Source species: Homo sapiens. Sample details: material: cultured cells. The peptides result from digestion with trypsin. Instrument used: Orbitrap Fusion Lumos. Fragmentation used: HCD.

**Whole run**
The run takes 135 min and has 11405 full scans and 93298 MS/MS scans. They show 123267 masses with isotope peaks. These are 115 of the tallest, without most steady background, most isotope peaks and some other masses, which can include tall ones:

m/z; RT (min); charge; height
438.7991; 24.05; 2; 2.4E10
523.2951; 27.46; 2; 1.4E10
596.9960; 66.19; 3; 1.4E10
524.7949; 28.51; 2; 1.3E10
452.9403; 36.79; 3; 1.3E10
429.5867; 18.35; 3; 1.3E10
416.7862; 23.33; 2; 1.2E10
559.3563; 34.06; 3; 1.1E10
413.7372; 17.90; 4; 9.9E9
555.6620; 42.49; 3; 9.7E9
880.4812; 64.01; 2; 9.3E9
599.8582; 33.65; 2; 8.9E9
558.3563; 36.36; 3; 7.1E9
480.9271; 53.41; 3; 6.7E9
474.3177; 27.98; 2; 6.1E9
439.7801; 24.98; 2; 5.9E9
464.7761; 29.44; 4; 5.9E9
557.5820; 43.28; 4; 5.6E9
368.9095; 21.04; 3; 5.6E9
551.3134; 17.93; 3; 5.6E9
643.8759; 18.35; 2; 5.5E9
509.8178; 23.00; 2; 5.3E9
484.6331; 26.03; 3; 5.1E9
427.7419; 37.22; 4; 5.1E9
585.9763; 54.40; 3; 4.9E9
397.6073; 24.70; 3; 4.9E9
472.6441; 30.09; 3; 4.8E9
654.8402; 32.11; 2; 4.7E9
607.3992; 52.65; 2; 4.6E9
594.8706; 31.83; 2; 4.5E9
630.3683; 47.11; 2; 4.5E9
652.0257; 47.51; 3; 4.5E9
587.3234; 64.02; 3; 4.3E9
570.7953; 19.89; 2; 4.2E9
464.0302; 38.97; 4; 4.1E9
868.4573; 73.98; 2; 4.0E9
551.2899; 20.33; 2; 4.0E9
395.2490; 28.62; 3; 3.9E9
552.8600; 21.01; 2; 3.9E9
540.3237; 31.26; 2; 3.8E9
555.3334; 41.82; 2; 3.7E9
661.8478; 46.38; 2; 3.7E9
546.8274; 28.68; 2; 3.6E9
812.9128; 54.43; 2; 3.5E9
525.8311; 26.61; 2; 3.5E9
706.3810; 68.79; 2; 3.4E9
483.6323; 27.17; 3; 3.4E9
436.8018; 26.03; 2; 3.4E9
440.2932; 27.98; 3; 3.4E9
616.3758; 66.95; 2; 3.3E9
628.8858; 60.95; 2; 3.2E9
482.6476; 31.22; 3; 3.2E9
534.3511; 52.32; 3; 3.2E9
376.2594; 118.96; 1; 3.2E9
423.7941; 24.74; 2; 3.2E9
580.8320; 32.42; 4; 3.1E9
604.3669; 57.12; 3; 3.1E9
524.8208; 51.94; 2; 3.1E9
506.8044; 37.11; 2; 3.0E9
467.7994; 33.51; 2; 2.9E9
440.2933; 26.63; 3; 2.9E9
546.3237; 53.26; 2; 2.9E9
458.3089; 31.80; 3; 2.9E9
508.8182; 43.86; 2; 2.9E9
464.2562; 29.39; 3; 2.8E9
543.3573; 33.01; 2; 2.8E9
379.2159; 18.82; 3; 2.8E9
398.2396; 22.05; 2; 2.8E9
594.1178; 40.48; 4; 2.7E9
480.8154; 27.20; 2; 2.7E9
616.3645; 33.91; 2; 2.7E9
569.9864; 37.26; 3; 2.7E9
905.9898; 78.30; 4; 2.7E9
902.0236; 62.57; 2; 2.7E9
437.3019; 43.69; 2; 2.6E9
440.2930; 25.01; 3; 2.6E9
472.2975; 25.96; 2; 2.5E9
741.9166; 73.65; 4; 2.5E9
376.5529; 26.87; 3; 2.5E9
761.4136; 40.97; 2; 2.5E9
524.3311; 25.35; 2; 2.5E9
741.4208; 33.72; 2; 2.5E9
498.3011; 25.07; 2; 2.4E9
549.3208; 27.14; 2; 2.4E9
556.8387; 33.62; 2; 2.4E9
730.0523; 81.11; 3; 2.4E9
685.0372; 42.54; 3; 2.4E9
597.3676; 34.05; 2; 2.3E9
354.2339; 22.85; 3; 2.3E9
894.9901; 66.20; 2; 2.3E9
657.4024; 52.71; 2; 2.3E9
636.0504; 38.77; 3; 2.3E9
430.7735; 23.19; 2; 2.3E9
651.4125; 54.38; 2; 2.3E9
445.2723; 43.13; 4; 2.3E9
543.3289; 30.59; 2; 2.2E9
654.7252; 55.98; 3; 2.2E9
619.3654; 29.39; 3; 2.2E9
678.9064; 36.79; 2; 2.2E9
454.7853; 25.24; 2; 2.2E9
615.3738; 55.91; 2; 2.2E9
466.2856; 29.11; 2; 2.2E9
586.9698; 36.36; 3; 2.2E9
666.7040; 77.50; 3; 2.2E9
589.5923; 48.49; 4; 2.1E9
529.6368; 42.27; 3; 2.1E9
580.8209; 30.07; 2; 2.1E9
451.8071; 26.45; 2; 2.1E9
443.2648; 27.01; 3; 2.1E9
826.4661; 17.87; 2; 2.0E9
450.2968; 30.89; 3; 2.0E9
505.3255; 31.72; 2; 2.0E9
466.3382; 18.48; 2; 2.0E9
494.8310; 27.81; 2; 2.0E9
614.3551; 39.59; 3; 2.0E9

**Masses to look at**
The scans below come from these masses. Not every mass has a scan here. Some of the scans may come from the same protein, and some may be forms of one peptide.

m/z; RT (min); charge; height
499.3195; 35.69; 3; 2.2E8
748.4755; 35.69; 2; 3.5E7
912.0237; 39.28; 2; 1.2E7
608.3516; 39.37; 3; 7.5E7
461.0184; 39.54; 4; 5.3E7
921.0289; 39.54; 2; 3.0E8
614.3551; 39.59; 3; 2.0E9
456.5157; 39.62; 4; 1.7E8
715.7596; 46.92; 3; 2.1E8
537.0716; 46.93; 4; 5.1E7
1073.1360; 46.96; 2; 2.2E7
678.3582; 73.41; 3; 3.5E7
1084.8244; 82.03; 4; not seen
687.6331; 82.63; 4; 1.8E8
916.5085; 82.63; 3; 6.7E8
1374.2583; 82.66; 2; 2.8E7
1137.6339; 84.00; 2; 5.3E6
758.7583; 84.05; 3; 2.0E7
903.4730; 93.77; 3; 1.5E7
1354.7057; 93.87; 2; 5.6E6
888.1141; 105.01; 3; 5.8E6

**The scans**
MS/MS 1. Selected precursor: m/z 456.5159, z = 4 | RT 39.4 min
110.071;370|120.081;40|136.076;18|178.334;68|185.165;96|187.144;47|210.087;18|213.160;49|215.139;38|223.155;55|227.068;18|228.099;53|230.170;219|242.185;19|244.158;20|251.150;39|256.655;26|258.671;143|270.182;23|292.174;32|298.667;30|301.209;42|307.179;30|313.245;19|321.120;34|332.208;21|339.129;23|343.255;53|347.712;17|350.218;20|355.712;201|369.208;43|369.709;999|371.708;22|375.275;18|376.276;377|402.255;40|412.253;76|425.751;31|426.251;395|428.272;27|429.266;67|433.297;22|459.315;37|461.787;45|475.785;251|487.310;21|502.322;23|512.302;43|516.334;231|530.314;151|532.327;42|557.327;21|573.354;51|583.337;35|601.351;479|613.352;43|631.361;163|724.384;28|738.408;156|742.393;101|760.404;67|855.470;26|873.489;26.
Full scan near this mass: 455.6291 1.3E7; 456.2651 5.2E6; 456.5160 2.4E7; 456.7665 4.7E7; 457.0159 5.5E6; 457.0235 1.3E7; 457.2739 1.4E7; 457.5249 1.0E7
Candidates, best first: {"(tmt)-AQTAHIVLEDGT(-h2o)K(tmt)": "90%"}
From: Carbamoyl-phosphate synthase [ammonia], mitochondrial (CPS1, P31327)
Fragment annotation:
- imm H, 110.071
- int IV-28, 185.165
- int IV, 213.160
- int HI-28, 223.155
- cleaved tag, 230.170
- int HI, 251.150
- y3^2+, 258.671
- b1, 301.209
- y4-18^2+, 307.179
- int HIV, 350.218
- b5^2+, 369.709
- y1, 376.276
- b6^2+, 426.251
- b2, 429.266
- y2, 459.315
- b7^2+, 475.785
- a3, 502.322
- b3-18, 512.302
- y3, 516.334
- b3, 530.314
- b8^2+, 532.327
- a4, 573.354
- b4-18, 583.337
- b4, 601.351
- y4-18, 613.352
- y4, 631.361
- b12^2+, 724.384
- b5, 738.408
- y5-18, 742.393
- y5, 760.404
- y6-18, 855.470
- y6, 873.489

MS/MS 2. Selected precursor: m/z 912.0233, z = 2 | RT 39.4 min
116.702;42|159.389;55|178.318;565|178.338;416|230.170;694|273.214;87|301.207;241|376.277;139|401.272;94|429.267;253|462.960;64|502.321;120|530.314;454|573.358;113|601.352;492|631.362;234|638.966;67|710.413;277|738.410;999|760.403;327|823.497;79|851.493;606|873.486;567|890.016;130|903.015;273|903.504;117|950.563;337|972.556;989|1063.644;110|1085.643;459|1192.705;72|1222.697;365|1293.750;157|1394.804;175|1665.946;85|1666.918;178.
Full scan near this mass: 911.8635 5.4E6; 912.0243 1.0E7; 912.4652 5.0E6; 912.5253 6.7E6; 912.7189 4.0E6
The same neutral mass as scan 1, at another charge and at about the same time. A modification may sit on another residue here, which would move the fragments between the two sites. The peaks in common include that scan's b2, b3, b4, b5, y1, y4, y5 and y6.
Candidates, best first: {"(tmt)-AQTAHIVLED(-h2o)GTK(tmt)": "60%", "(tmt)-AQTAHIVLEDGT(-h2o)K(tmt)": "25%"}
The site of the modification is ambiguous.
From: Carbamoyl-phosphate synthase [ammonia], mitochondrial (CPS1, P31327)
Fragment annotation under the best match:
- cleaved tag, 230.170
- a1, 273.214
- b1, 301.207
- y1, 376.277
- a2, 401.272
- b2, 429.267
- a3, 502.321
- b3, 530.314
- a4, 573.358
- b4, 601.352
- y4, 631.362
- a5, 710.413
- b5, 738.410
- y5, 760.403
- a6, 823.497
- b6, 851.493
- y6, 873.486
- parent-18^2+, 903.015
- parent-17^2+, 903.504
- b7, 950.563
- y7, 972.556
- b8, 1063.644
- y8, 1085.643
- b9, 1192.705
- y9, 1222.697
- y10, 1293.750

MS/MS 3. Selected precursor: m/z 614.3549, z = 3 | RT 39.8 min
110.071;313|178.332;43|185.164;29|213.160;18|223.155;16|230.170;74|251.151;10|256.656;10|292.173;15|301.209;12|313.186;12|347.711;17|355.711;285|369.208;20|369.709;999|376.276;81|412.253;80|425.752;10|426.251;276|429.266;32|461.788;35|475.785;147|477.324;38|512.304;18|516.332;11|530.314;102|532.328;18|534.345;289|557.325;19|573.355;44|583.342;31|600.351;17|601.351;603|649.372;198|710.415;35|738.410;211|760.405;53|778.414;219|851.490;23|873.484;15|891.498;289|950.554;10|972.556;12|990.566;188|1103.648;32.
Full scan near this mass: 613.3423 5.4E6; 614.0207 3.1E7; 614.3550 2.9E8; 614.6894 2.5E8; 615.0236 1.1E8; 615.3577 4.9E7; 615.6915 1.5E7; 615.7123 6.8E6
Relative to scan 1, the neutral mass is about 18.01 Da heavier. Shared peaks include scan 1's b3, b4, b5, b5^2+, b6^2+, b7^2+, b8^2+ and y1. Moved by the same mass: that scan's y2 to 477.324, y3 to 534.345, y4 to 649.372, y5 to 778.414, y6 to 891.498.
Candidates, best first: {"(tmt)-AQTAHIVLEDGTK(tmt)": "99%"}
From: Carbamoyl-phosphate synthase [ammonia], mitochondrial (CPS1, P31327)
Fragment annotation:
- imm H, 110.071
- int IV-28, 185.164
- int IV, 213.160
- int HI-28, 223.155
- cleaved tag, 230.170
- int HI, 251.151
- b1, 301.209
- b5^2+, 369.709
- y1, 376.276
- b6^2+, 426.251
- b2, 429.266
- b7^2+, 475.785
- y2, 477.324
- b3-18, 512.304
- y3-18, 516.332
- b3, 530.314
- b8^2+, 532.328
- y3, 534.345
- a4, 573.355
- b4-18, 583.342
- b4, 601.351
- y4, 649.372
- a5, 710.415
- b5, 738.410
- y5-18, 760.405
- y5, 778.414
- b6, 851.490
- y6-18, 873.484
- y6, 891.498
- b7, 950.554
- y7-18, 972.556
- y7, 990.566
- y8, 1103.648

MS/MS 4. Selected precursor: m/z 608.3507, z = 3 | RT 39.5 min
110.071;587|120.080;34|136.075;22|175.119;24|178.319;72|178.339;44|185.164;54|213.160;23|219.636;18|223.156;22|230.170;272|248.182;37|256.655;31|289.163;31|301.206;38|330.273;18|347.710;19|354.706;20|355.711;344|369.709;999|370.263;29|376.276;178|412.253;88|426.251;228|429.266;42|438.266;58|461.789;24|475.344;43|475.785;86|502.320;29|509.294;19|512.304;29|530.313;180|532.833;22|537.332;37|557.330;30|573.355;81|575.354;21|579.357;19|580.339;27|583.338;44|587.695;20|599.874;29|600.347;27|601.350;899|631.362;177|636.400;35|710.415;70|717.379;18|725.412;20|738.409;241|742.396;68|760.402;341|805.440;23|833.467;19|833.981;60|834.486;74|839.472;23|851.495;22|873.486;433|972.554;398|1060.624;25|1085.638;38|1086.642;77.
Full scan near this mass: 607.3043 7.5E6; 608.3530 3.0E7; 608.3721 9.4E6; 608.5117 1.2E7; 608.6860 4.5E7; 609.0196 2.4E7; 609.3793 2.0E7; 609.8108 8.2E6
Same neutral mass as scan 1, at another charge and at about the same time. A modification may sit on another residue here, which would move the fragments between the two sites. The peaks in common include that scan's b5, b5^2+, b6^2+, b7^2+, y1, y4, y5 and y6.
Candidates, best first: {"(tmt)-AQTAHIVLED(-h2o)GTK(tmt)": "60%", "(tmt)-AQTAHIVLEDGT(-h2o)K(tmt)": "25%"}
The site of the modification is ambiguous.
From: Carbamoyl-phosphate synthase [ammonia], mitochondrial (CPS1, P31327)
Fragment annotation under the best match:
- imm H, 110.071
- int IV-28, 185.164
- int IV, 213.160
- cleaved tag, 230.170
- b1, 301.206
- b5^2+, 369.709
- y1, 376.276
- b6^2+, 426.251
- b2, 429.266
- b7^2+, 475.785
- a3, 502.320
- b3-18, 512.304
- b3, 530.313
- a4, 573.355
- b4-18, 583.338
- b4, 601.350
- y4, 631.362
- a5, 710.415
- b5, 738.409
- y5-18, 742.396
- y5, 760.402
- b6, 851.495
- y6, 873.486
- y7, 972.554
- y8, 1085.638

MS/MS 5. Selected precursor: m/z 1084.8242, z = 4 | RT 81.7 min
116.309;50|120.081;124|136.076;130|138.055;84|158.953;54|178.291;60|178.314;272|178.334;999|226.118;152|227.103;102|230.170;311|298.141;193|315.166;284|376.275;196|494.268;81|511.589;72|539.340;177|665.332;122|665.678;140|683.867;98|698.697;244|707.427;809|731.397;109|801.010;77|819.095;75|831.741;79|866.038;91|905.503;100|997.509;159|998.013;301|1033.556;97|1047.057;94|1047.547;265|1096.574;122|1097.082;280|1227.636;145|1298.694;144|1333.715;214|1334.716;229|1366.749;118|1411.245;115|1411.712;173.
Candidates, best first: {"(tmt)-MK(tmt)GYSFGHPSSVAGEVVFNTGLGGYPEAITDPAYK(tmt) as its M+2 isotope": "50%", "(tmt)-MK(tmt)GYSFGHPSSVAGEVVFN(deam)TGLGGYPEAITDPAYK(tmt) as its M+1 isotope": "5%"}
A deamidated peptide is hard to tell from a heavier isotope of the unmodified one.
From: Carbamoyl-phosphate synthase [ammonia], mitochondrial (CPS1, P31327), if the peptide is right
Fragment annotation under the best match:
- imm F, 120.081
- imm Y, 136.076
- cleaved tag, 230.170
- int PEA, 298.141
- int SVAG, 315.166
- y1, 376.275
- y2, 539.340
- b8^2+, 683.867
- y4, 707.427
- b17^3+, 731.397
- y6-18, 905.503
- b15^2+, 997.509
- b15^2+ M+1, 998.013
- b16^2+, 1047.057
- b17^2+, 1096.574
- b17^2+ M+1, 1097.082
- y10, 1333.715
- y10 M+1, 1334.716
- b8, 1366.749
- b24-17^2+, 1411.245

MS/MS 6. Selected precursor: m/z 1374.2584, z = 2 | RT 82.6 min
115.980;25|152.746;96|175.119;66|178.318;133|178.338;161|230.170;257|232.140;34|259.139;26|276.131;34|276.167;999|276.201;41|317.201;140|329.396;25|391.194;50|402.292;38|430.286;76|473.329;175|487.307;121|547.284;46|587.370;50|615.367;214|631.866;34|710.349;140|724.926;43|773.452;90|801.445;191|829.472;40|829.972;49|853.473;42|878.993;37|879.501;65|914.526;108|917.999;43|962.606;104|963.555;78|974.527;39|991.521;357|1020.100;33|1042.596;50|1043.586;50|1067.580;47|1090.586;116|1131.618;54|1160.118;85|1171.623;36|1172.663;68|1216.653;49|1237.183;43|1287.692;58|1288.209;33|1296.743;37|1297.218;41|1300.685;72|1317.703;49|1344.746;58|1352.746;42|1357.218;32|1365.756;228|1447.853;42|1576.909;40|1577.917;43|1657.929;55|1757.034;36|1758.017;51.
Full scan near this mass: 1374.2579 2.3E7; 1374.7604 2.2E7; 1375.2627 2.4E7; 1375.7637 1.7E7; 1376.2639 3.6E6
Candidates, best first: {"(tmt)-SLGQWLQEEK(tmt)VPAIYGVDTR": "99%"}
From: Carbamoyl-phosphate synthase [ammonia], mitochondrial (CPS1, P31327)
Fragment annotation:
- y1, 175.119
- cleaved tag, 230.170
- y2-17, 259.139
- y2, 276.167
- b1, 317.201
- y3, 391.194
- a2, 402.292
- b2, 430.286
- b3, 487.307
- y5, 547.284
- a4, 587.370
- b4, 615.367
- y6, 710.349
- a5, 773.452
- b5, 801.445
- b10^2+, 829.472
- b10^2+ M+1, 829.972
- y13^2+, 853.473
- b11^2+, 878.993
- b11^2+ M+1, 879.501
- b6, 914.526
- y9, 991.521
- b7, 1042.596
- y10, 1090.586
- b8, 1171.623
- b9, 1300.685
- parent-17^2+, 1365.756
- y11, 1447.853
- y12, 1576.909
- y12 M+1, 1577.917
- b10, 1657.929

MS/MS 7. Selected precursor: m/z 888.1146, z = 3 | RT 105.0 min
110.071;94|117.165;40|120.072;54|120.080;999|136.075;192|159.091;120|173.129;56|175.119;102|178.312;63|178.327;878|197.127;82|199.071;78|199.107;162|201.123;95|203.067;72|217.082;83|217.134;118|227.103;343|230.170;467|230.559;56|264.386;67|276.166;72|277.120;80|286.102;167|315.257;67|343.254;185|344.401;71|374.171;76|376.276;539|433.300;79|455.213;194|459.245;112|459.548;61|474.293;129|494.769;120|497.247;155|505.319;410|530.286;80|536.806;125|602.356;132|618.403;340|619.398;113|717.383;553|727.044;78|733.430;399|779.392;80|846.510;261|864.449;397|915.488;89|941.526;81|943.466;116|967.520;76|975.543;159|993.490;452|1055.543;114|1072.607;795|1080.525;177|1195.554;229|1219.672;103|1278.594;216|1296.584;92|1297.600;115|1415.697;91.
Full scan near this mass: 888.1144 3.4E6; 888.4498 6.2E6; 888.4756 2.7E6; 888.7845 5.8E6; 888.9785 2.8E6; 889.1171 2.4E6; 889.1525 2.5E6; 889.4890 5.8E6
Candidates, best first: {"(tmt)-IMQDFESDTFFPEIDLEK(tmt)": "99%"}
From: Dihydrofolate reductase (DHFR, P00374)
Fragment annotation:
- imm F, 120.080
- int ES-18, 199.071
- int PE-28, 199.107
- int SD, 203.067
- int ES, 217.082
- int PE, 227.103
- cleaved tag, 230.170
- int FE, 277.120
- a1, 315.257
- b1, 343.254
- int FPE, 374.171
- y1, 376.276
- int PEID, 455.213
- b2, 474.293
- y2, 505.319
- y7^2+, 536.806
- b3, 602.356
- y3, 618.403
- b4, 717.383
- y4, 733.430
- y5, 846.510
- b5, 864.449
- y6, 975.543
- b6, 993.490
- y7, 1072.607
- b7, 1080.525
- b8, 1195.554
- y8, 1219.672
- b9-18, 1278.594
- b9, 1296.584

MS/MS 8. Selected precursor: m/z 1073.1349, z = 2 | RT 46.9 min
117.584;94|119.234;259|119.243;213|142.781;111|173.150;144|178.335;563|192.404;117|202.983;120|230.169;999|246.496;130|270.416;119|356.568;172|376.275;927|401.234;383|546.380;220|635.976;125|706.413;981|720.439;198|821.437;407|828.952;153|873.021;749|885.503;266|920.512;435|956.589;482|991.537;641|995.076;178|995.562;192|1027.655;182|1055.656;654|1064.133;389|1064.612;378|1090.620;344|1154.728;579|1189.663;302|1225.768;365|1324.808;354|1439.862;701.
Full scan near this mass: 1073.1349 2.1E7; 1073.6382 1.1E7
Candidates, best first: {"(tmt)-GNPTK(tmt)VVAVDC(cam)GIK(tmt)": "99%"}
From: Carbamoyl-phosphate synthase [ammonia], mitochondrial (CPS1, P31327)
Fragment annotation:
- cleaved tag, 230.169
- y1, 376.275
- b2, 401.234
- y3, 546.380
- y4, 706.413
- b10^2+, 720.439
- y5, 821.437
- b12^2+, 828.952
- y12^2+, 873.021
- b13^2+, 885.503
- y6, 920.512
- b5, 956.589
- y7, 991.537
- b6, 1055.656
- parent-18^2+, 1064.133
- parent-17^2+, 1064.612
- y8, 1090.620
- b7, 1154.728
- y9, 1189.663
- b8, 1225.768
- b10, 1439.862

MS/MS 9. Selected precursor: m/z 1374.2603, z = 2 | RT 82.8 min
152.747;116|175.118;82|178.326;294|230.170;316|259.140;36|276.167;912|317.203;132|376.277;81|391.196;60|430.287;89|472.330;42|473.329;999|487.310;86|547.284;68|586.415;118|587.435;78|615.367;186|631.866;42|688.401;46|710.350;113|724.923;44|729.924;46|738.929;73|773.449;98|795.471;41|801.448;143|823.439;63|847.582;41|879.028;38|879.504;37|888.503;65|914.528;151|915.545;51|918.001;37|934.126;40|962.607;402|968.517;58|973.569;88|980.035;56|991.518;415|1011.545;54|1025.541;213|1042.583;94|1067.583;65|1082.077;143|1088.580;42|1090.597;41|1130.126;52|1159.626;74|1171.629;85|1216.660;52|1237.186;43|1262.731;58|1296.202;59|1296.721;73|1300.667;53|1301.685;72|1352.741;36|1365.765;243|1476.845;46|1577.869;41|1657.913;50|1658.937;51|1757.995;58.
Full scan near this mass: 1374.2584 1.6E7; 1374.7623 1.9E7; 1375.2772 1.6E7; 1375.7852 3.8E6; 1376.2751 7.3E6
Same precursor as scan 6 and at about the same time. Recurring here: that scan's b10, y1, y2, y3, y5, y6, y9 and y10.
Candidates, best first: {"(tmt)-SLGQWLQEEK(tmt)VPAIYGVDTR": "99%"}
From: Carbamoyl-phosphate synthase [ammonia], mitochondrial (CPS1, P31327)
Fragment annotation:
- y1, 175.118
- cleaved tag, 230.170
- y2-17, 259.140
- y2, 276.167
- b1, 317.203
- y3, 391.196
- b2, 430.287
- b3, 487.310
- y5, 547.284
- b4, 615.367
- y6, 710.350
- a5, 773.449
- b5, 801.448
- y7, 823.439
- b6, 914.528
- y9, 991.518
- b7, 1042.583
- y10, 1090.597
- y18^2+, 1159.626
- b8, 1171.629
- b9, 1300.667
- parent-17^2+, 1365.765
- b10, 1657.913

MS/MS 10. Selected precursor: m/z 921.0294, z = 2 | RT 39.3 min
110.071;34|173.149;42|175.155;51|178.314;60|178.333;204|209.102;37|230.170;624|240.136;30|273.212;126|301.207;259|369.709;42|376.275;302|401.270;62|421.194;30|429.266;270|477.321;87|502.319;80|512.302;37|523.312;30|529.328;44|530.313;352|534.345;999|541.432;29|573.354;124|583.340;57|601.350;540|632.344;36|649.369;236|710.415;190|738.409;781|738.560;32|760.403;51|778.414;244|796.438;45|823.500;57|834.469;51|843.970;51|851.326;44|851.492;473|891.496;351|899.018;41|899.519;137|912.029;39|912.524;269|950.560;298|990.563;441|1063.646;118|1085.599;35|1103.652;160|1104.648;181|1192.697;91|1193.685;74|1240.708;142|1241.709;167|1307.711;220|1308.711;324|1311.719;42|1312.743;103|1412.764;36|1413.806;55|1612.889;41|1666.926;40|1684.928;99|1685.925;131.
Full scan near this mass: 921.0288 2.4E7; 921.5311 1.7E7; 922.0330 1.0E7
The same neutral mass as scan 3, at another charge and at about the same time. Recurring here: scan 3's y1, y2, y3, y4, y5, y6, y7 and y8.
Candidates, best first: {"(tmt)-AQTAHIVLEDGTK(tmt)": "99%"}
From: Carbamoyl-phosphate synthase [ammonia], mitochondrial (CPS1, P31327)
Fragment annotation:
- imm H, 110.071
- int AH, 209.102
- cleaved tag, 230.170
- a1, 273.212
- b1, 301.207
- y1, 376.275
- a2, 401.270
- b2, 429.266
- y2, 477.321
- a3, 502.319
- b3-18, 512.302
- b3, 530.313
- y3, 534.345
- a4, 573.354
- b4-18, 583.340
- b4, 601.350
- y4-17, 632.344
- y4, 649.369
- a5, 710.415
- b5, 738.409
- y5-18, 760.403
- y5, 778.414
- a6, 823.500
- b6-17, 834.469
- b6, 851.492
- y6, 891.496
- parent-18^2+, 912.029
- parent-17^2+, 912.524
- b7, 950.560
- y7, 990.563
- b8, 1063.646
- y8, 1103.652
- y8 M+1, 1104.648
- b9, 1192.697
- y9, 1240.708
- y9 M+1, 1241.709
- b10, 1307.711
- b10 M+1, 1308.711

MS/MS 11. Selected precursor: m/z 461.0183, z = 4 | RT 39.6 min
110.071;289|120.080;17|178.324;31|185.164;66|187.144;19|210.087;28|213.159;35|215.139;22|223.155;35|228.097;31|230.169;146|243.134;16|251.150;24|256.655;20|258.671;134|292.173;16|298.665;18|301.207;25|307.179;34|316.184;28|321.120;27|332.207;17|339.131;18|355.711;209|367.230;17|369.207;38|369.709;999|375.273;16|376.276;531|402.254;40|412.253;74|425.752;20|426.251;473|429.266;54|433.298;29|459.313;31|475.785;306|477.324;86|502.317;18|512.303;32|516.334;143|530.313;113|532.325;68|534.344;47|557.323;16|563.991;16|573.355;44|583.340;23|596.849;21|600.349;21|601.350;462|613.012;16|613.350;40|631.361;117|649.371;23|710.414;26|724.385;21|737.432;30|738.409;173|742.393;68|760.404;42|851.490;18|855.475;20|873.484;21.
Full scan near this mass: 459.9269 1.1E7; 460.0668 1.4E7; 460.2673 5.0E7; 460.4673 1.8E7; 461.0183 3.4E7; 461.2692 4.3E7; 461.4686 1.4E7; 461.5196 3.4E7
The same neutral mass as scan 10, at another charge and at about the same time. Recurring here: scan 10's b3, b4, b5, b6, y1, y2, y3 and y4.
Candidates, best first: {"(tmt)-AQTAHIVLEDGTK(tmt)": "99%"}
From: Carbamoyl-phosphate synthase [ammonia], mitochondrial (CPS1, P31327)
Fragment annotation:
- imm H, 110.071
- int IV-28, 185.164
- int IV, 213.159
- int LE-28, 215.139
- int HI-28, 223.155
- cleaved tag, 230.169
- int LE, 243.134
- int HI, 251.150
- y3-18^2+, 258.671
- b1, 301.207
- y4-18^2+, 316.184
- b5^2+, 369.709
- y1, 376.276
- b6^2+, 426.251
- b2, 429.266
- y2-18, 459.313
- b7^2+, 475.785
- y2, 477.324
- a3, 502.317
- b3-18, 512.303
- y3-18, 516.334
- b3, 530.313
- b8^2+, 532.325
- y3, 534.344
- a4, 573.355
- b4-18, 583.340
- b9^2+, 596.849
- b4, 601.350
- y4-18, 631.361
- y4, 649.371
- a5, 710.414
- b12-18^2+, 724.385
- b5, 738.409
- y5-18, 760.404
- b6, 851.490
- y6-18, 873.484

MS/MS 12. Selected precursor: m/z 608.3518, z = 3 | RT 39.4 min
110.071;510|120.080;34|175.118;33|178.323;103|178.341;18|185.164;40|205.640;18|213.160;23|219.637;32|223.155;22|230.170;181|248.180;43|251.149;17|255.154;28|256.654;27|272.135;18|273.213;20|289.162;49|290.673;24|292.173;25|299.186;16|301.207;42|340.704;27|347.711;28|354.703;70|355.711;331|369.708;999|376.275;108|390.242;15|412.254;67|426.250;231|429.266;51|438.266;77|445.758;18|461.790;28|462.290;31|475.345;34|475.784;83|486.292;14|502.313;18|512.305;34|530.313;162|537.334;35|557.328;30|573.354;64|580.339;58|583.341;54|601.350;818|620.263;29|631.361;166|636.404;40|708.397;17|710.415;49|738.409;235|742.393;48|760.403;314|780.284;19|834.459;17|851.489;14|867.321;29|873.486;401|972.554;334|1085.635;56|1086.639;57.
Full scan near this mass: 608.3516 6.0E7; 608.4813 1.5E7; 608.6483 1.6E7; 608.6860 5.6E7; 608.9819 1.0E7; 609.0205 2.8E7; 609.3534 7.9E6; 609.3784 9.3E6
The same neutral mass as scan 1, at another charge and at about the same time. A modification may sit on another residue here, which would move the fragments between the two sites. Shared peaks include that scan's b5, b5^2+, b6^2+, b7^2+, y1, y4, y5 and y6.
Candidates, best first: {"(tmt)-AQTAHIVLED(-h2o)GTK(tmt)": "60%", "(tmt)-AQTAHIVLEDGT(-h2o)K(tmt)": "30%"}
The site of the modification is ambiguous.
From: Carbamoyl-phosphate synthase [ammonia], mitochondrial (CPS1, P31327)
Fragment annotation under the best match:
- imm H, 110.071
- int IV-28, 185.164
- int IV, 213.160
- int HI-28, 223.155
- cleaved tag, 230.170
- int HI, 251.149
- a1, 273.213
- b1, 301.207
- b5^2+, 369.708
- y1, 376.275
- b6^2+, 426.250
- b2, 429.266
- b7^2+, 475.784
- a3, 502.313
- b3-18, 512.305
- b3, 530.313
- a4, 573.354
- b4-18, 583.341
- b4, 601.350
- y4, 631.361
- a5, 710.415
- b5, 738.409
- y5-18, 742.393
- y5, 760.403
- b6-17, 834.459
- b6, 851.489
- y6, 873.486
- y7, 972.554
- y8, 1085.635
- y8 M+1, 1086.639

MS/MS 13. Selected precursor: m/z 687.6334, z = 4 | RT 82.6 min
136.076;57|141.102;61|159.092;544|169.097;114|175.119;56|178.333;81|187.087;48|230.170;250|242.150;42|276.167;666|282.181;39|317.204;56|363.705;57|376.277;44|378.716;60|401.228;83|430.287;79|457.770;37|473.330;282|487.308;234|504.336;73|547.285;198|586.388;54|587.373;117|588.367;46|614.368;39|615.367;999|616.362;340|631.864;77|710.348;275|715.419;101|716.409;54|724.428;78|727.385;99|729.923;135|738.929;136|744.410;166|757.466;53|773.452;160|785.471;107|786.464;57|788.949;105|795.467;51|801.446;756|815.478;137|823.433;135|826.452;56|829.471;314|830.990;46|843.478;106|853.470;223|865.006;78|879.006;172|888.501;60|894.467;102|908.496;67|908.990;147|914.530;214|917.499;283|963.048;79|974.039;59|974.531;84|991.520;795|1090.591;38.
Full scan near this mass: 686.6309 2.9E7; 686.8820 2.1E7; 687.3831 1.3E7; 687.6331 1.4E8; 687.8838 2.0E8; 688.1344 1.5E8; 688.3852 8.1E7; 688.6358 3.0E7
The same neutral mass as scan 9, in a different charge state and at about the same time. Shared peaks include scan 9's b6, y1, y2, y5, y6, y7, y9 and y10.
Candidates, best first: {"(tmt)-SLGQWLQEEK(tmt)VPAIYGVDTR": "99%"}
From: Carbamoyl-phosphate synthase [ammonia], mitochondrial (CPS1, P31327)
Fragment annotation:
- imm Y, 136.076
- int PA-28, 141.102
- imm W, 159.092
- int PA, 169.097
- y1, 175.119
- cleaved tag, 230.170
- int LQ, 242.150
- y2, 276.167
- int PAI, 282.181
- b1, 317.204
- b2, 430.287
- b3, 487.308
- y5, 547.285
- a4, 587.373
- b4, 615.367
- y6, 710.348
- y11-18^2+, 715.419
- y11^2+, 724.428
- int QEEK(tmt), 744.410
- a5, 773.452
- y12^2+, 788.949
- b5, 801.446
- y7, 823.433
- b10^2+, 829.471
- y13^2+, 853.470
- b11^2+, 879.006
- y8, 894.467
- y14-18^2+, 908.496
- y14-17^2+, 908.990
- b6, 914.530
- y14^2+, 917.499
- b13^2+, 963.048
- y15^2+, 974.039
- y9, 991.520
- y10, 1090.591

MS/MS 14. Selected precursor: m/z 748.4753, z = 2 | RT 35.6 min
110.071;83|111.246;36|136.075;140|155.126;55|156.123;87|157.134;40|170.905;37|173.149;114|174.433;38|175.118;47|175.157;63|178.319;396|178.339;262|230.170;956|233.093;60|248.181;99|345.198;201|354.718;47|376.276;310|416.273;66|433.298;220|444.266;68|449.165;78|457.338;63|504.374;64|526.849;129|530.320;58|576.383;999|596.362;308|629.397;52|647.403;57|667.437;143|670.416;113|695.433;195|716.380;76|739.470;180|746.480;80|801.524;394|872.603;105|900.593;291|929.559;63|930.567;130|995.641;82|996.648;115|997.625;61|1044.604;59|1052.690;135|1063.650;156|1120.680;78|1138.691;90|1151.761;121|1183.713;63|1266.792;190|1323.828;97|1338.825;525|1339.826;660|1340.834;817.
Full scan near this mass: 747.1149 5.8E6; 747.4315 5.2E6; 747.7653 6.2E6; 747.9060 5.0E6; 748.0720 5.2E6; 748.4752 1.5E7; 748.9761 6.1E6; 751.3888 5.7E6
Candidates, best first: {"(tmt)-DVK(tmt)VYGK(tmt)": "99%"}
From: Carbamoyl-phosphate synthase [ammonia], mitochondrial (CPS1, P31327)
Fragment annotation:
- imm Y, 136.075
- cleaved tag, 230.170
- b1, 345.198
- y1, 376.276
- a2, 416.273
- y2, 433.298
- b2, 444.266
- y5^2+, 526.849
- y6^2+, 576.383
- y3, 596.362
- y4, 695.433
- parent-18^2+, 739.470
- b3, 801.524
- a4, 872.603
- b4, 900.593
- y5, 1052.690
- b5, 1063.650
- b6, 1120.680
- y6, 1151.761

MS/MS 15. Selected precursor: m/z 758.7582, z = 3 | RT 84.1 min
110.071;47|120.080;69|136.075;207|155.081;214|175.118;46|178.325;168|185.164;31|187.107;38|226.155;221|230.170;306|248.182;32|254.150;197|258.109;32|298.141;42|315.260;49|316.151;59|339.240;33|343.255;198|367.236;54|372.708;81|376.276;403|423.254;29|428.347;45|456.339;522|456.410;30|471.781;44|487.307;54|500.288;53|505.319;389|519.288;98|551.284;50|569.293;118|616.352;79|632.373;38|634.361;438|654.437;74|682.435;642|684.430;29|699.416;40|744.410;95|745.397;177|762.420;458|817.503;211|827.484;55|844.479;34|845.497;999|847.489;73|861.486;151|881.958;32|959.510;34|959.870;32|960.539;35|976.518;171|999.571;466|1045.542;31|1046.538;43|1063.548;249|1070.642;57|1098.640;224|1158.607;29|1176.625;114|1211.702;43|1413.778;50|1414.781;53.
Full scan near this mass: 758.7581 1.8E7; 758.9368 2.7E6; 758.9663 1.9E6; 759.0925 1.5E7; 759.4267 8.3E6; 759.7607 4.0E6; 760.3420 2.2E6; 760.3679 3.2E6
Candidates, best first: {"(tmt)-LLPEYPGVLSDVQEEK(tmt)": "99%"}
From: Dihydrofolate reductase (DHFR, P00374)
Fragment annotation:
- imm Y, 136.075
- int PG, 155.081
- cleaved tag, 230.170
- int PGV, 254.150
- int QE, 258.109
- int LSD-18, 298.141
- a1, 315.260
- int LSD, 316.151
- b1, 343.255
- int PGVL, 367.236
- y4-18^2+, 372.708
- y1, 376.276
- a2, 428.347
- b2, 456.339
- y2-18, 487.307
- y2, 505.319
- int PGVLSD, 569.293
- y3-18, 616.352
- y3, 634.361
- a4, 654.437
- b4, 682.435
- y4-18, 744.410
- y4-17, 745.397
- y4, 762.420
- a5, 817.503
- b5-18, 827.484
- b5, 845.497
- y5, 861.486
- y6, 976.518
- b7, 999.571
- y7-18, 1045.542
- y7, 1063.548
- a8, 1070.642
- b8, 1098.640
- y8, 1176.625
- b11, 1413.778
- b11 M+1, 1414.781

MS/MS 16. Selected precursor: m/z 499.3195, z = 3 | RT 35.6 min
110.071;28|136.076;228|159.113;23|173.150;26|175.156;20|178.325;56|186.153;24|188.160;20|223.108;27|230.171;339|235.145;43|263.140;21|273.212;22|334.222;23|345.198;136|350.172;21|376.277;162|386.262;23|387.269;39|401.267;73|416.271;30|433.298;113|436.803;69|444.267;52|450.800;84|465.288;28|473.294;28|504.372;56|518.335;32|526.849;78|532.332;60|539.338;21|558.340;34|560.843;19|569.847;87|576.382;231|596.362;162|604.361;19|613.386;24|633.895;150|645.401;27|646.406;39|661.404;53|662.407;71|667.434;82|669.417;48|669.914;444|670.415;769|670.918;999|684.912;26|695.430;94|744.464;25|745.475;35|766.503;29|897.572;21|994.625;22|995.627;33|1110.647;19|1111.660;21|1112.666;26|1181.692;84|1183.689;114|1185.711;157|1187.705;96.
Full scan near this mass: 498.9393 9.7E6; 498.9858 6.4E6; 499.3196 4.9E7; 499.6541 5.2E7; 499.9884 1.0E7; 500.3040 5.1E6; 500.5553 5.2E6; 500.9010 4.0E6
Same neutral mass as scan 14, at another charge and at about the same time. Recurring here: scan 14's b1, b2, y1, y2, y3, y4, y5^2+ and y6^2+.
Candidates, best first: {"(tmt)-DVK(tmt)VYGK(tmt)": "99%"}
From: Carbamoyl-phosphate synthase [ammonia], mitochondrial (CPS1, P31327)
Fragment annotation:
- imm Y, 136.076
- cleaved tag, 230.171
- b1, 345.198
- y1, 376.277
- b3^2+, 401.267
- a2, 416.271
- y2, 433.298
- b2, 444.267
- b4^2+, 450.800
- y5-17^2+, 518.335
- y5^2+, 526.849
- b5^2+, 532.332
- b6^2+, 560.843
- y6^2+, 576.382
- y3, 596.362
- y4, 695.430

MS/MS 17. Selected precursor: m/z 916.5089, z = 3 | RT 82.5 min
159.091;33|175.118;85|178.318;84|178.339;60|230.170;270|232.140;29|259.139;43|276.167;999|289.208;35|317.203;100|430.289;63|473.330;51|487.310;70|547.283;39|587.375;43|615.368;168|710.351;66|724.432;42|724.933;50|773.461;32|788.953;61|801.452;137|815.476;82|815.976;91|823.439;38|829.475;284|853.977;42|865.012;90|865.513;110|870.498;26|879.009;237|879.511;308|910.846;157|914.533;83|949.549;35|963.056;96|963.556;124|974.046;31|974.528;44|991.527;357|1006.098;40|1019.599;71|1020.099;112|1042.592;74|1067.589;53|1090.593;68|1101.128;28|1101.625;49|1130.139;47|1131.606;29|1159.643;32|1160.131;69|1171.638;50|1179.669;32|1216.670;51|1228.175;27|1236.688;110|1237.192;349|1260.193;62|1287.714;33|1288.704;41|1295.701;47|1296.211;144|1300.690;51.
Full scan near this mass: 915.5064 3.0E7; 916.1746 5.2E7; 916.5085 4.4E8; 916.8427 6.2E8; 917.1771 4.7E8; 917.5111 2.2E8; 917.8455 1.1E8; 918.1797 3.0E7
Same neutral mass as scan 13, in a different charge state and at about the same time. Shared peaks include scan 13's y5, y6, y7, y9, y10, y11^2+, y12^2+ and y15^2+.
Candidates, best first: {"(tmt)-SLGQWLQEEK(tmt)VPAIYGVDTR": "99%"}
From: Carbamoyl-phosphate synthase [ammonia], mitochondrial (CPS1, P31327)
Fragment annotation:
- imm W, 159.091
- y1, 175.118
- cleaved tag, 230.170
- y2-17, 259.139
- y2, 276.167
- a1, 289.208
- b1, 317.203
- b2, 430.289
- b3, 487.310
- y5, 547.283
- a4, 587.375
- b4, 615.368
- y6, 710.351
- y11^2+, 724.432
- y11^2+ M+1, 724.933
- y12^2+, 788.953
- b5, 801.452
- y7, 823.439
- b10^2+, 829.475
- b11-17^2+, 870.498
- b11^2+, 879.009
- b11^2+ M+1, 879.511
- parent-17^3+, 910.846
- b6, 914.533
- b13^2+, 963.056
- b13^2+ M+1, 963.556
- y15^2+, 974.046
- y9, 991.527
- b14^2+, 1019.599
- b14^2+ M+1, 1020.099
- b7, 1042.592
- y10, 1090.593
- b15^2+, 1101.128
- b15^2+ M+1, 1101.625
- b8, 1171.638
- b18-17^2+, 1228.175
- b18^2+, 1236.688
- b9, 1300.690

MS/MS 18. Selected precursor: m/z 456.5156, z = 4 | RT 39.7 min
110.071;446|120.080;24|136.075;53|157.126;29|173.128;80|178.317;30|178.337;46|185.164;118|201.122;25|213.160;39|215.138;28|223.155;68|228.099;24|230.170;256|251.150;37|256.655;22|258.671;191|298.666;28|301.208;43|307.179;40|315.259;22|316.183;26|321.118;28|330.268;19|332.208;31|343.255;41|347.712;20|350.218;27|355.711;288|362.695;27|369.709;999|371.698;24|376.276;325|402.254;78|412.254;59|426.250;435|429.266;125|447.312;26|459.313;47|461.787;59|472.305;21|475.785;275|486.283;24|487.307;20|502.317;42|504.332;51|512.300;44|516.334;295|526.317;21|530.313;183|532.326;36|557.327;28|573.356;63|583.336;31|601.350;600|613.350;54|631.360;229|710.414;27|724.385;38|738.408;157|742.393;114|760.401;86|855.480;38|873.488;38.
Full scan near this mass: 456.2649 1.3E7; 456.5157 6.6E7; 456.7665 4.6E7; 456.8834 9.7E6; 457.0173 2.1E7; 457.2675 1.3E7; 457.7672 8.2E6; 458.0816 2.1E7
Same precursor as scan 1 and at about the same time. Recurring here: that scan's b12^2+, y1, y2, y3, y3^2+, y4, y5 and y6.
Candidates, best first: {"(tmt)-AQTAHIVLEDGT(-h2o)K(tmt)": "90%"}
From: Carbamoyl-phosphate synthase [ammonia], mitochondrial (CPS1, P31327)
Fragment annotation:
- imm H, 110.071
- int IV-28, 185.164
- int IV, 213.160
- int HI-28, 223.155
- cleaved tag, 230.170
- int HI, 251.150
- y3^2+, 258.671
- b1, 301.208
- y4-18^2+, 307.179
- y4^2+, 316.183
- int HIV, 350.218
- b5^2+, 369.709
- y5-18^2+, 371.698
- y1, 376.276
- b6^2+, 426.250
- b2, 429.266
- y2, 459.313
- b7^2+, 475.785
- a3, 502.317
- b3-18, 512.300
- y3, 516.334
- b3, 530.313
- b8^2+, 532.326
- a4, 573.356
- b4-18, 583.336
- b4, 601.350
- y4-18, 613.350
- y4, 631.360
- a5, 710.414
- b12^2+, 724.385
- b5, 738.408
- y5-18, 742.393
- y5, 760.401
- y6-18, 855.480
- y6, 873.488

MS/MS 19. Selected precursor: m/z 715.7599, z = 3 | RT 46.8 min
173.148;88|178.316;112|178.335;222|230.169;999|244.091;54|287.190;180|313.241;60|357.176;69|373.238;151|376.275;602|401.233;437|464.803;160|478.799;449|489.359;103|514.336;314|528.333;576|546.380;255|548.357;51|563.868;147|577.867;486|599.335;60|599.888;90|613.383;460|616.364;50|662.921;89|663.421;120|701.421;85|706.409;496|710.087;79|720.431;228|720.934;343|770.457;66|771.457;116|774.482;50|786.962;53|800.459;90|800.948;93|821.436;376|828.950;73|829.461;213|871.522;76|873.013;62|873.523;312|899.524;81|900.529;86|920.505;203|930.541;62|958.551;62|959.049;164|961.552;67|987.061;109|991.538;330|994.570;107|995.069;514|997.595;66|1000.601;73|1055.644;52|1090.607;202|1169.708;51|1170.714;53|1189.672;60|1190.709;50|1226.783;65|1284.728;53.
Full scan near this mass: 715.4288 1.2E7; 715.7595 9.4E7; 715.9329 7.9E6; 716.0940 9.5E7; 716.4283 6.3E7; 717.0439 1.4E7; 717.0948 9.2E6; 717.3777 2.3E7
The same neutral mass as scan 8, in a different charge state and at about the same time. Shared peaks include that scan's y3, y4, y5, y6, y7, y8, y9 and y12^2+.
Candidates, best first: {"(tmt)-GNPTK(tmt)VVAVDC(cam)GIK(tmt)": "99%"}
From: Carbamoyl-phosphate synthase [ammonia], mitochondrial (CPS1, P31327)
Fragment annotation:
- cleaved tag, 230.169
- b1, 287.190
- a2, 373.238
- y1, 376.275
- b2, 401.233
- b5^2+, 478.799
- y2, 489.359
- b6^2+, 528.333
- y3, 546.380
- b7^2+, 577.867
- b4, 599.335
- b8^2+, 613.383
- b9^2+, 662.921
- b9^2+ M+1, 663.421
- y4, 706.409
- parent-17^3+, 710.087
- b10^2+, 720.431
- b10^2+ M+1, 720.934
- b11^2+, 800.459
- y5, 821.436
- b12^2+, 828.950
- y12^2+, 873.013
- y6, 920.505
- y7, 991.538
- b6, 1055.644
- y8, 1090.607
- y9, 1189.672

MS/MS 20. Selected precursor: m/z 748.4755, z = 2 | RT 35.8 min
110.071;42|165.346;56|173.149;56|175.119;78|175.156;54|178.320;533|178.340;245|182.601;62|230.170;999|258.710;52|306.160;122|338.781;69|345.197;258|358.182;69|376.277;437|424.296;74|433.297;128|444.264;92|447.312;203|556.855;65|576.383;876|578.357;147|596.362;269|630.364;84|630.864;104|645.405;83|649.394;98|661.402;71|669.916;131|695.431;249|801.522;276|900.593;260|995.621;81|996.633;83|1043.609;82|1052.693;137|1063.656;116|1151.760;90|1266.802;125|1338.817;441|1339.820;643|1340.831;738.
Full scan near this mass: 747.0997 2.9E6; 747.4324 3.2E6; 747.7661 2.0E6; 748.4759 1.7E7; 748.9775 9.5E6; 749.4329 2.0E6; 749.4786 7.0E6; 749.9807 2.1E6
Same neutral mass as scan 16, at another charge and at about the same time. Recurring here: scan 16's b1, b2, y1, y2, y3, y4 and y6^2+.
Candidates, best first: {"(tmt)-DVK(tmt)VYGK(tmt)": "99%"}
From: Carbamoyl-phosphate synthase [ammonia], mitochondrial (CPS1, P31327)
Fragment annotation:
- cleaved tag, 230.170
- b1, 345.197
- y1, 376.277
- y2, 433.297
- b2, 444.264
- y6^2+, 576.383
- y3, 596.362
- y4, 695.431
- b3, 801.522
- b4, 900.593
- y5, 1052.693
- b5, 1063.656
- y6, 1151.760

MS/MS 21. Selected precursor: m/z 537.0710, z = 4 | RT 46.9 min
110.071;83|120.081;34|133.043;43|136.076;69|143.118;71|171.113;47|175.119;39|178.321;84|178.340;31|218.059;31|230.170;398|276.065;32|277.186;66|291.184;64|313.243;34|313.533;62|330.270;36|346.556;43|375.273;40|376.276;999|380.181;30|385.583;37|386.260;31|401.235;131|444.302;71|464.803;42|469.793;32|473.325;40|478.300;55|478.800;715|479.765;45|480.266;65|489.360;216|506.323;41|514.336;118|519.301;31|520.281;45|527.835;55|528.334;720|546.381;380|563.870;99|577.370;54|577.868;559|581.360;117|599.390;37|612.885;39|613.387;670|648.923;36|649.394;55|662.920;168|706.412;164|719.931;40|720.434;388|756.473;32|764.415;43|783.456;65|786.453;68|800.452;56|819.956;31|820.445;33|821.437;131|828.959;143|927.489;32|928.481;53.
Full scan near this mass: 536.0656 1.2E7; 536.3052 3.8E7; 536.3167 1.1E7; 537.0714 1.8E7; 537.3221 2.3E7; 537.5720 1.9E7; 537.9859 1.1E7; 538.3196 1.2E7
The same neutral mass as scan 8, in a different charge state and at about the same time. Shared peaks include that scan's b2, b10^2+, b12^2+, y1, y3, y4 and y5.
Candidates, best first: {"(tmt)-GNPTK(tmt)VVAVDC(cam)GIK(tmt)": "99%"}
From: Carbamoyl-phosphate synthase [ammonia], mitochondrial (CPS1, P31327)
Fragment annotation:
- imm C(cam), 133.043
- int VA-28, 143.118
- int VA, 171.113
- int C(cam)G, 218.059
- cleaved tag, 230.170
- int DC(cam), 276.065
- y1, 376.276
- b2, 401.235
- b5-18^2+, 469.793
- b5^2+, 478.800
- y2, 489.360
- b6^2+, 528.334
- y3, 546.381
- b7^2+, 577.868
- b8^2+, 613.387
- b9^2+, 662.920
- y4, 706.412
- b10^2+, 720.434
- b11^2+, 800.452
- b12-18^2+, 819.956
- b12-17^2+, 820.445
- y5, 821.437
- b12^2+, 828.959

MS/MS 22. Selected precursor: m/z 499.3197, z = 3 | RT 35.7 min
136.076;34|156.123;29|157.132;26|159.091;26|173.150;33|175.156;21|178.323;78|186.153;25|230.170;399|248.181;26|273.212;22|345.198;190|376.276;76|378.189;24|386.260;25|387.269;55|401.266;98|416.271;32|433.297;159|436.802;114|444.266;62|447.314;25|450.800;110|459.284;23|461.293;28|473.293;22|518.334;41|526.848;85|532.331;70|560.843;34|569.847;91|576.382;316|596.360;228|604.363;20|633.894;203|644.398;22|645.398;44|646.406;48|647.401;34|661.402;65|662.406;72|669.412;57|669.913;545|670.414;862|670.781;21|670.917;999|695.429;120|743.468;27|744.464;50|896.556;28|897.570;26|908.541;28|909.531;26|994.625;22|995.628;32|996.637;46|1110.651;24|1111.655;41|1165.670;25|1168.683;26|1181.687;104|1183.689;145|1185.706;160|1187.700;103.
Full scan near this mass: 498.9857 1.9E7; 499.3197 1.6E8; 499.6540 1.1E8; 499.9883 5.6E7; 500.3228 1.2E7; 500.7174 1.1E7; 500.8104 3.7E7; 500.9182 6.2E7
Same precursor as scan 16 and at about the same time. The peaks in common include that scan's b5^2+, b6^2+, y1, y2, y3, y4, y5^2+ and y6^2+.
Candidates, best first: {"(tmt)-DVK(tmt)VYGK(tmt)": "99%"}
From: Carbamoyl-phosphate synthase [ammonia], mitochondrial (CPS1, P31327)
Fragment annotation:
- imm Y, 136.076
- cleaved tag, 230.170
- b1, 345.198
- y1, 376.276
- b3^2+, 401.266
- a2, 416.271
- y2, 433.297
- b2, 444.266
- b4^2+, 450.800
- y5-17^2+, 518.334
- y5^2+, 526.848
- b5^2+, 532.331
- b6^2+, 560.843
- y6^2+, 576.382
- y3, 596.360
- y4, 695.429

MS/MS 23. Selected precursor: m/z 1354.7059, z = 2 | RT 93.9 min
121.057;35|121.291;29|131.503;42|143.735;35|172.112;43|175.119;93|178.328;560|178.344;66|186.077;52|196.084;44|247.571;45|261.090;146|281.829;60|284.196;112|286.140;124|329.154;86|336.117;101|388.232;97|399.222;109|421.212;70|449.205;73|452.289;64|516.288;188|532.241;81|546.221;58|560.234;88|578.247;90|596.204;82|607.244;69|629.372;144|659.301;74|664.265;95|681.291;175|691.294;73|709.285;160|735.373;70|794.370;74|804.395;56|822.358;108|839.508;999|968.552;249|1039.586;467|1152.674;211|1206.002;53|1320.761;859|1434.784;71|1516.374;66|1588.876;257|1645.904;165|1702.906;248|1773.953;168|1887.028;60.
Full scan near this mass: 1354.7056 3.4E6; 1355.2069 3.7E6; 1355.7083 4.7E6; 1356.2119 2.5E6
Candidates, best first: {"MEYDGILIAGGPGNPALAEPLIQNVR": "99%"}
From: Carbamoyl-phosphate synthase [ammonia], mitochondrial (CPS1, P31327)
Fragment annotation:
- y1, 175.119
- b2, 261.090
- int GIL, 284.196
- int DGI, 286.140
- int YDG, 336.117
- y3, 388.232
- int DGIL, 399.222
- int YDGI, 449.205
- int PLIQ, 452.289
- y4, 516.288
- b5, 596.204
- y5, 629.372
- a6, 681.291
- b6, 709.285
- a7, 794.370
- b7, 822.358
- y7, 839.508
- y8, 968.552
- y9, 1039.586
- y10, 1152.674
- y12, 1320.761
- y15, 1588.876
- y16, 1645.904
- y17, 1702.906
- y18, 1773.953
- y19, 1887.028

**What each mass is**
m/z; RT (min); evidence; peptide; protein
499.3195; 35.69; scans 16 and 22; (tmt)-DVK(tmt)VYGK(tmt); CPS1
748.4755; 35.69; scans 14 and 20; (tmt)-DVK(tmt)VYGK(tmt); CPS1
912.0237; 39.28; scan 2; (tmt)-AQTAHIVLED(-h2o)GTK(tmt) (site uncertain); CPS1
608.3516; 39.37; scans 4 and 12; (tmt)-AQTAHIVLED(-h2o)GTK(tmt) (site uncertain); CPS1
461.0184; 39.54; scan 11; (tmt)-AQTAHIVLEDGTK(tmt); CPS1
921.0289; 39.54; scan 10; (tmt)-AQTAHIVLEDGTK(tmt); CPS1
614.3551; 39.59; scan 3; (tmt)-AQTAHIVLEDGTK(tmt); CPS1
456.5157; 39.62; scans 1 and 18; (tmt)-AQTAHIVLEDGT(-h2o)K(tmt); CPS1
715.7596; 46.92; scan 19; (tmt)-GNPTK(tmt)VVAVDC(cam)GIK(tmt); CPS1
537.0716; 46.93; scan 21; (tmt)-GNPTK(tmt)VVAVDC(cam)GIK(tmt); CPS1
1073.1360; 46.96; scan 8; (tmt)-GNPTK(tmt)VVAVDC(cam)GIK(tmt); CPS1
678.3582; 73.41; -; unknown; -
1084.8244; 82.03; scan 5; (tmt)-MK(tmt)GYSFGHPSSVAGEVVFNTGLGGYPEAITDPAYK(tmt) as its M+2 isotope (uncertain); CPS1, if the peptide is right
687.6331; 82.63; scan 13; (tmt)-SLGQWLQEEK(tmt)VPAIYGVDTR; CPS1
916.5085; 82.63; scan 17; (tmt)-SLGQWLQEEK(tmt)VPAIYGVDTR; CPS1
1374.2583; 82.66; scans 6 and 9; (tmt)-SLGQWLQEEK(tmt)VPAIYGVDTR; CPS1
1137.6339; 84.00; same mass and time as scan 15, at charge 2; (tmt)-LLPEYPGVLSDVQEEK(tmt); DHFR
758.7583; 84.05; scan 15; (tmt)-LLPEYPGVLSDVQEEK(tmt); DHFR
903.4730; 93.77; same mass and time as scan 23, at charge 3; MEYDGILIAGGPGNPALAEPLIQNVR; CPS1
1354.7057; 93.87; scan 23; MEYDGILIAGGPGNPALAEPLIQNVR; CPS1
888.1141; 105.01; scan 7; (tmt)-IMQDFESDTFFPEIDLEK(tmt); DHFR

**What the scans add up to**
- Scans 1, 2, 3, 4, 6, 8, 9, 10, 11, 12, 13, 14, 16, 17, 18, 19, 20, 21, 22 and 23: 5 peptides of Carbamoyl-phosphate synthase [ammonia], mitochondrial (CPS1, P31327). These scans cover residues 43-55, 148-167, 208-228 and 254-279 of its 1500 residues. Scan 5 may belong here too.
- Scans 7 and 15: 2 peptides of Dihydrofolate reductase (DHFR, P00374). These scans cover residues 139-156 and 159-174 of its 187 residues.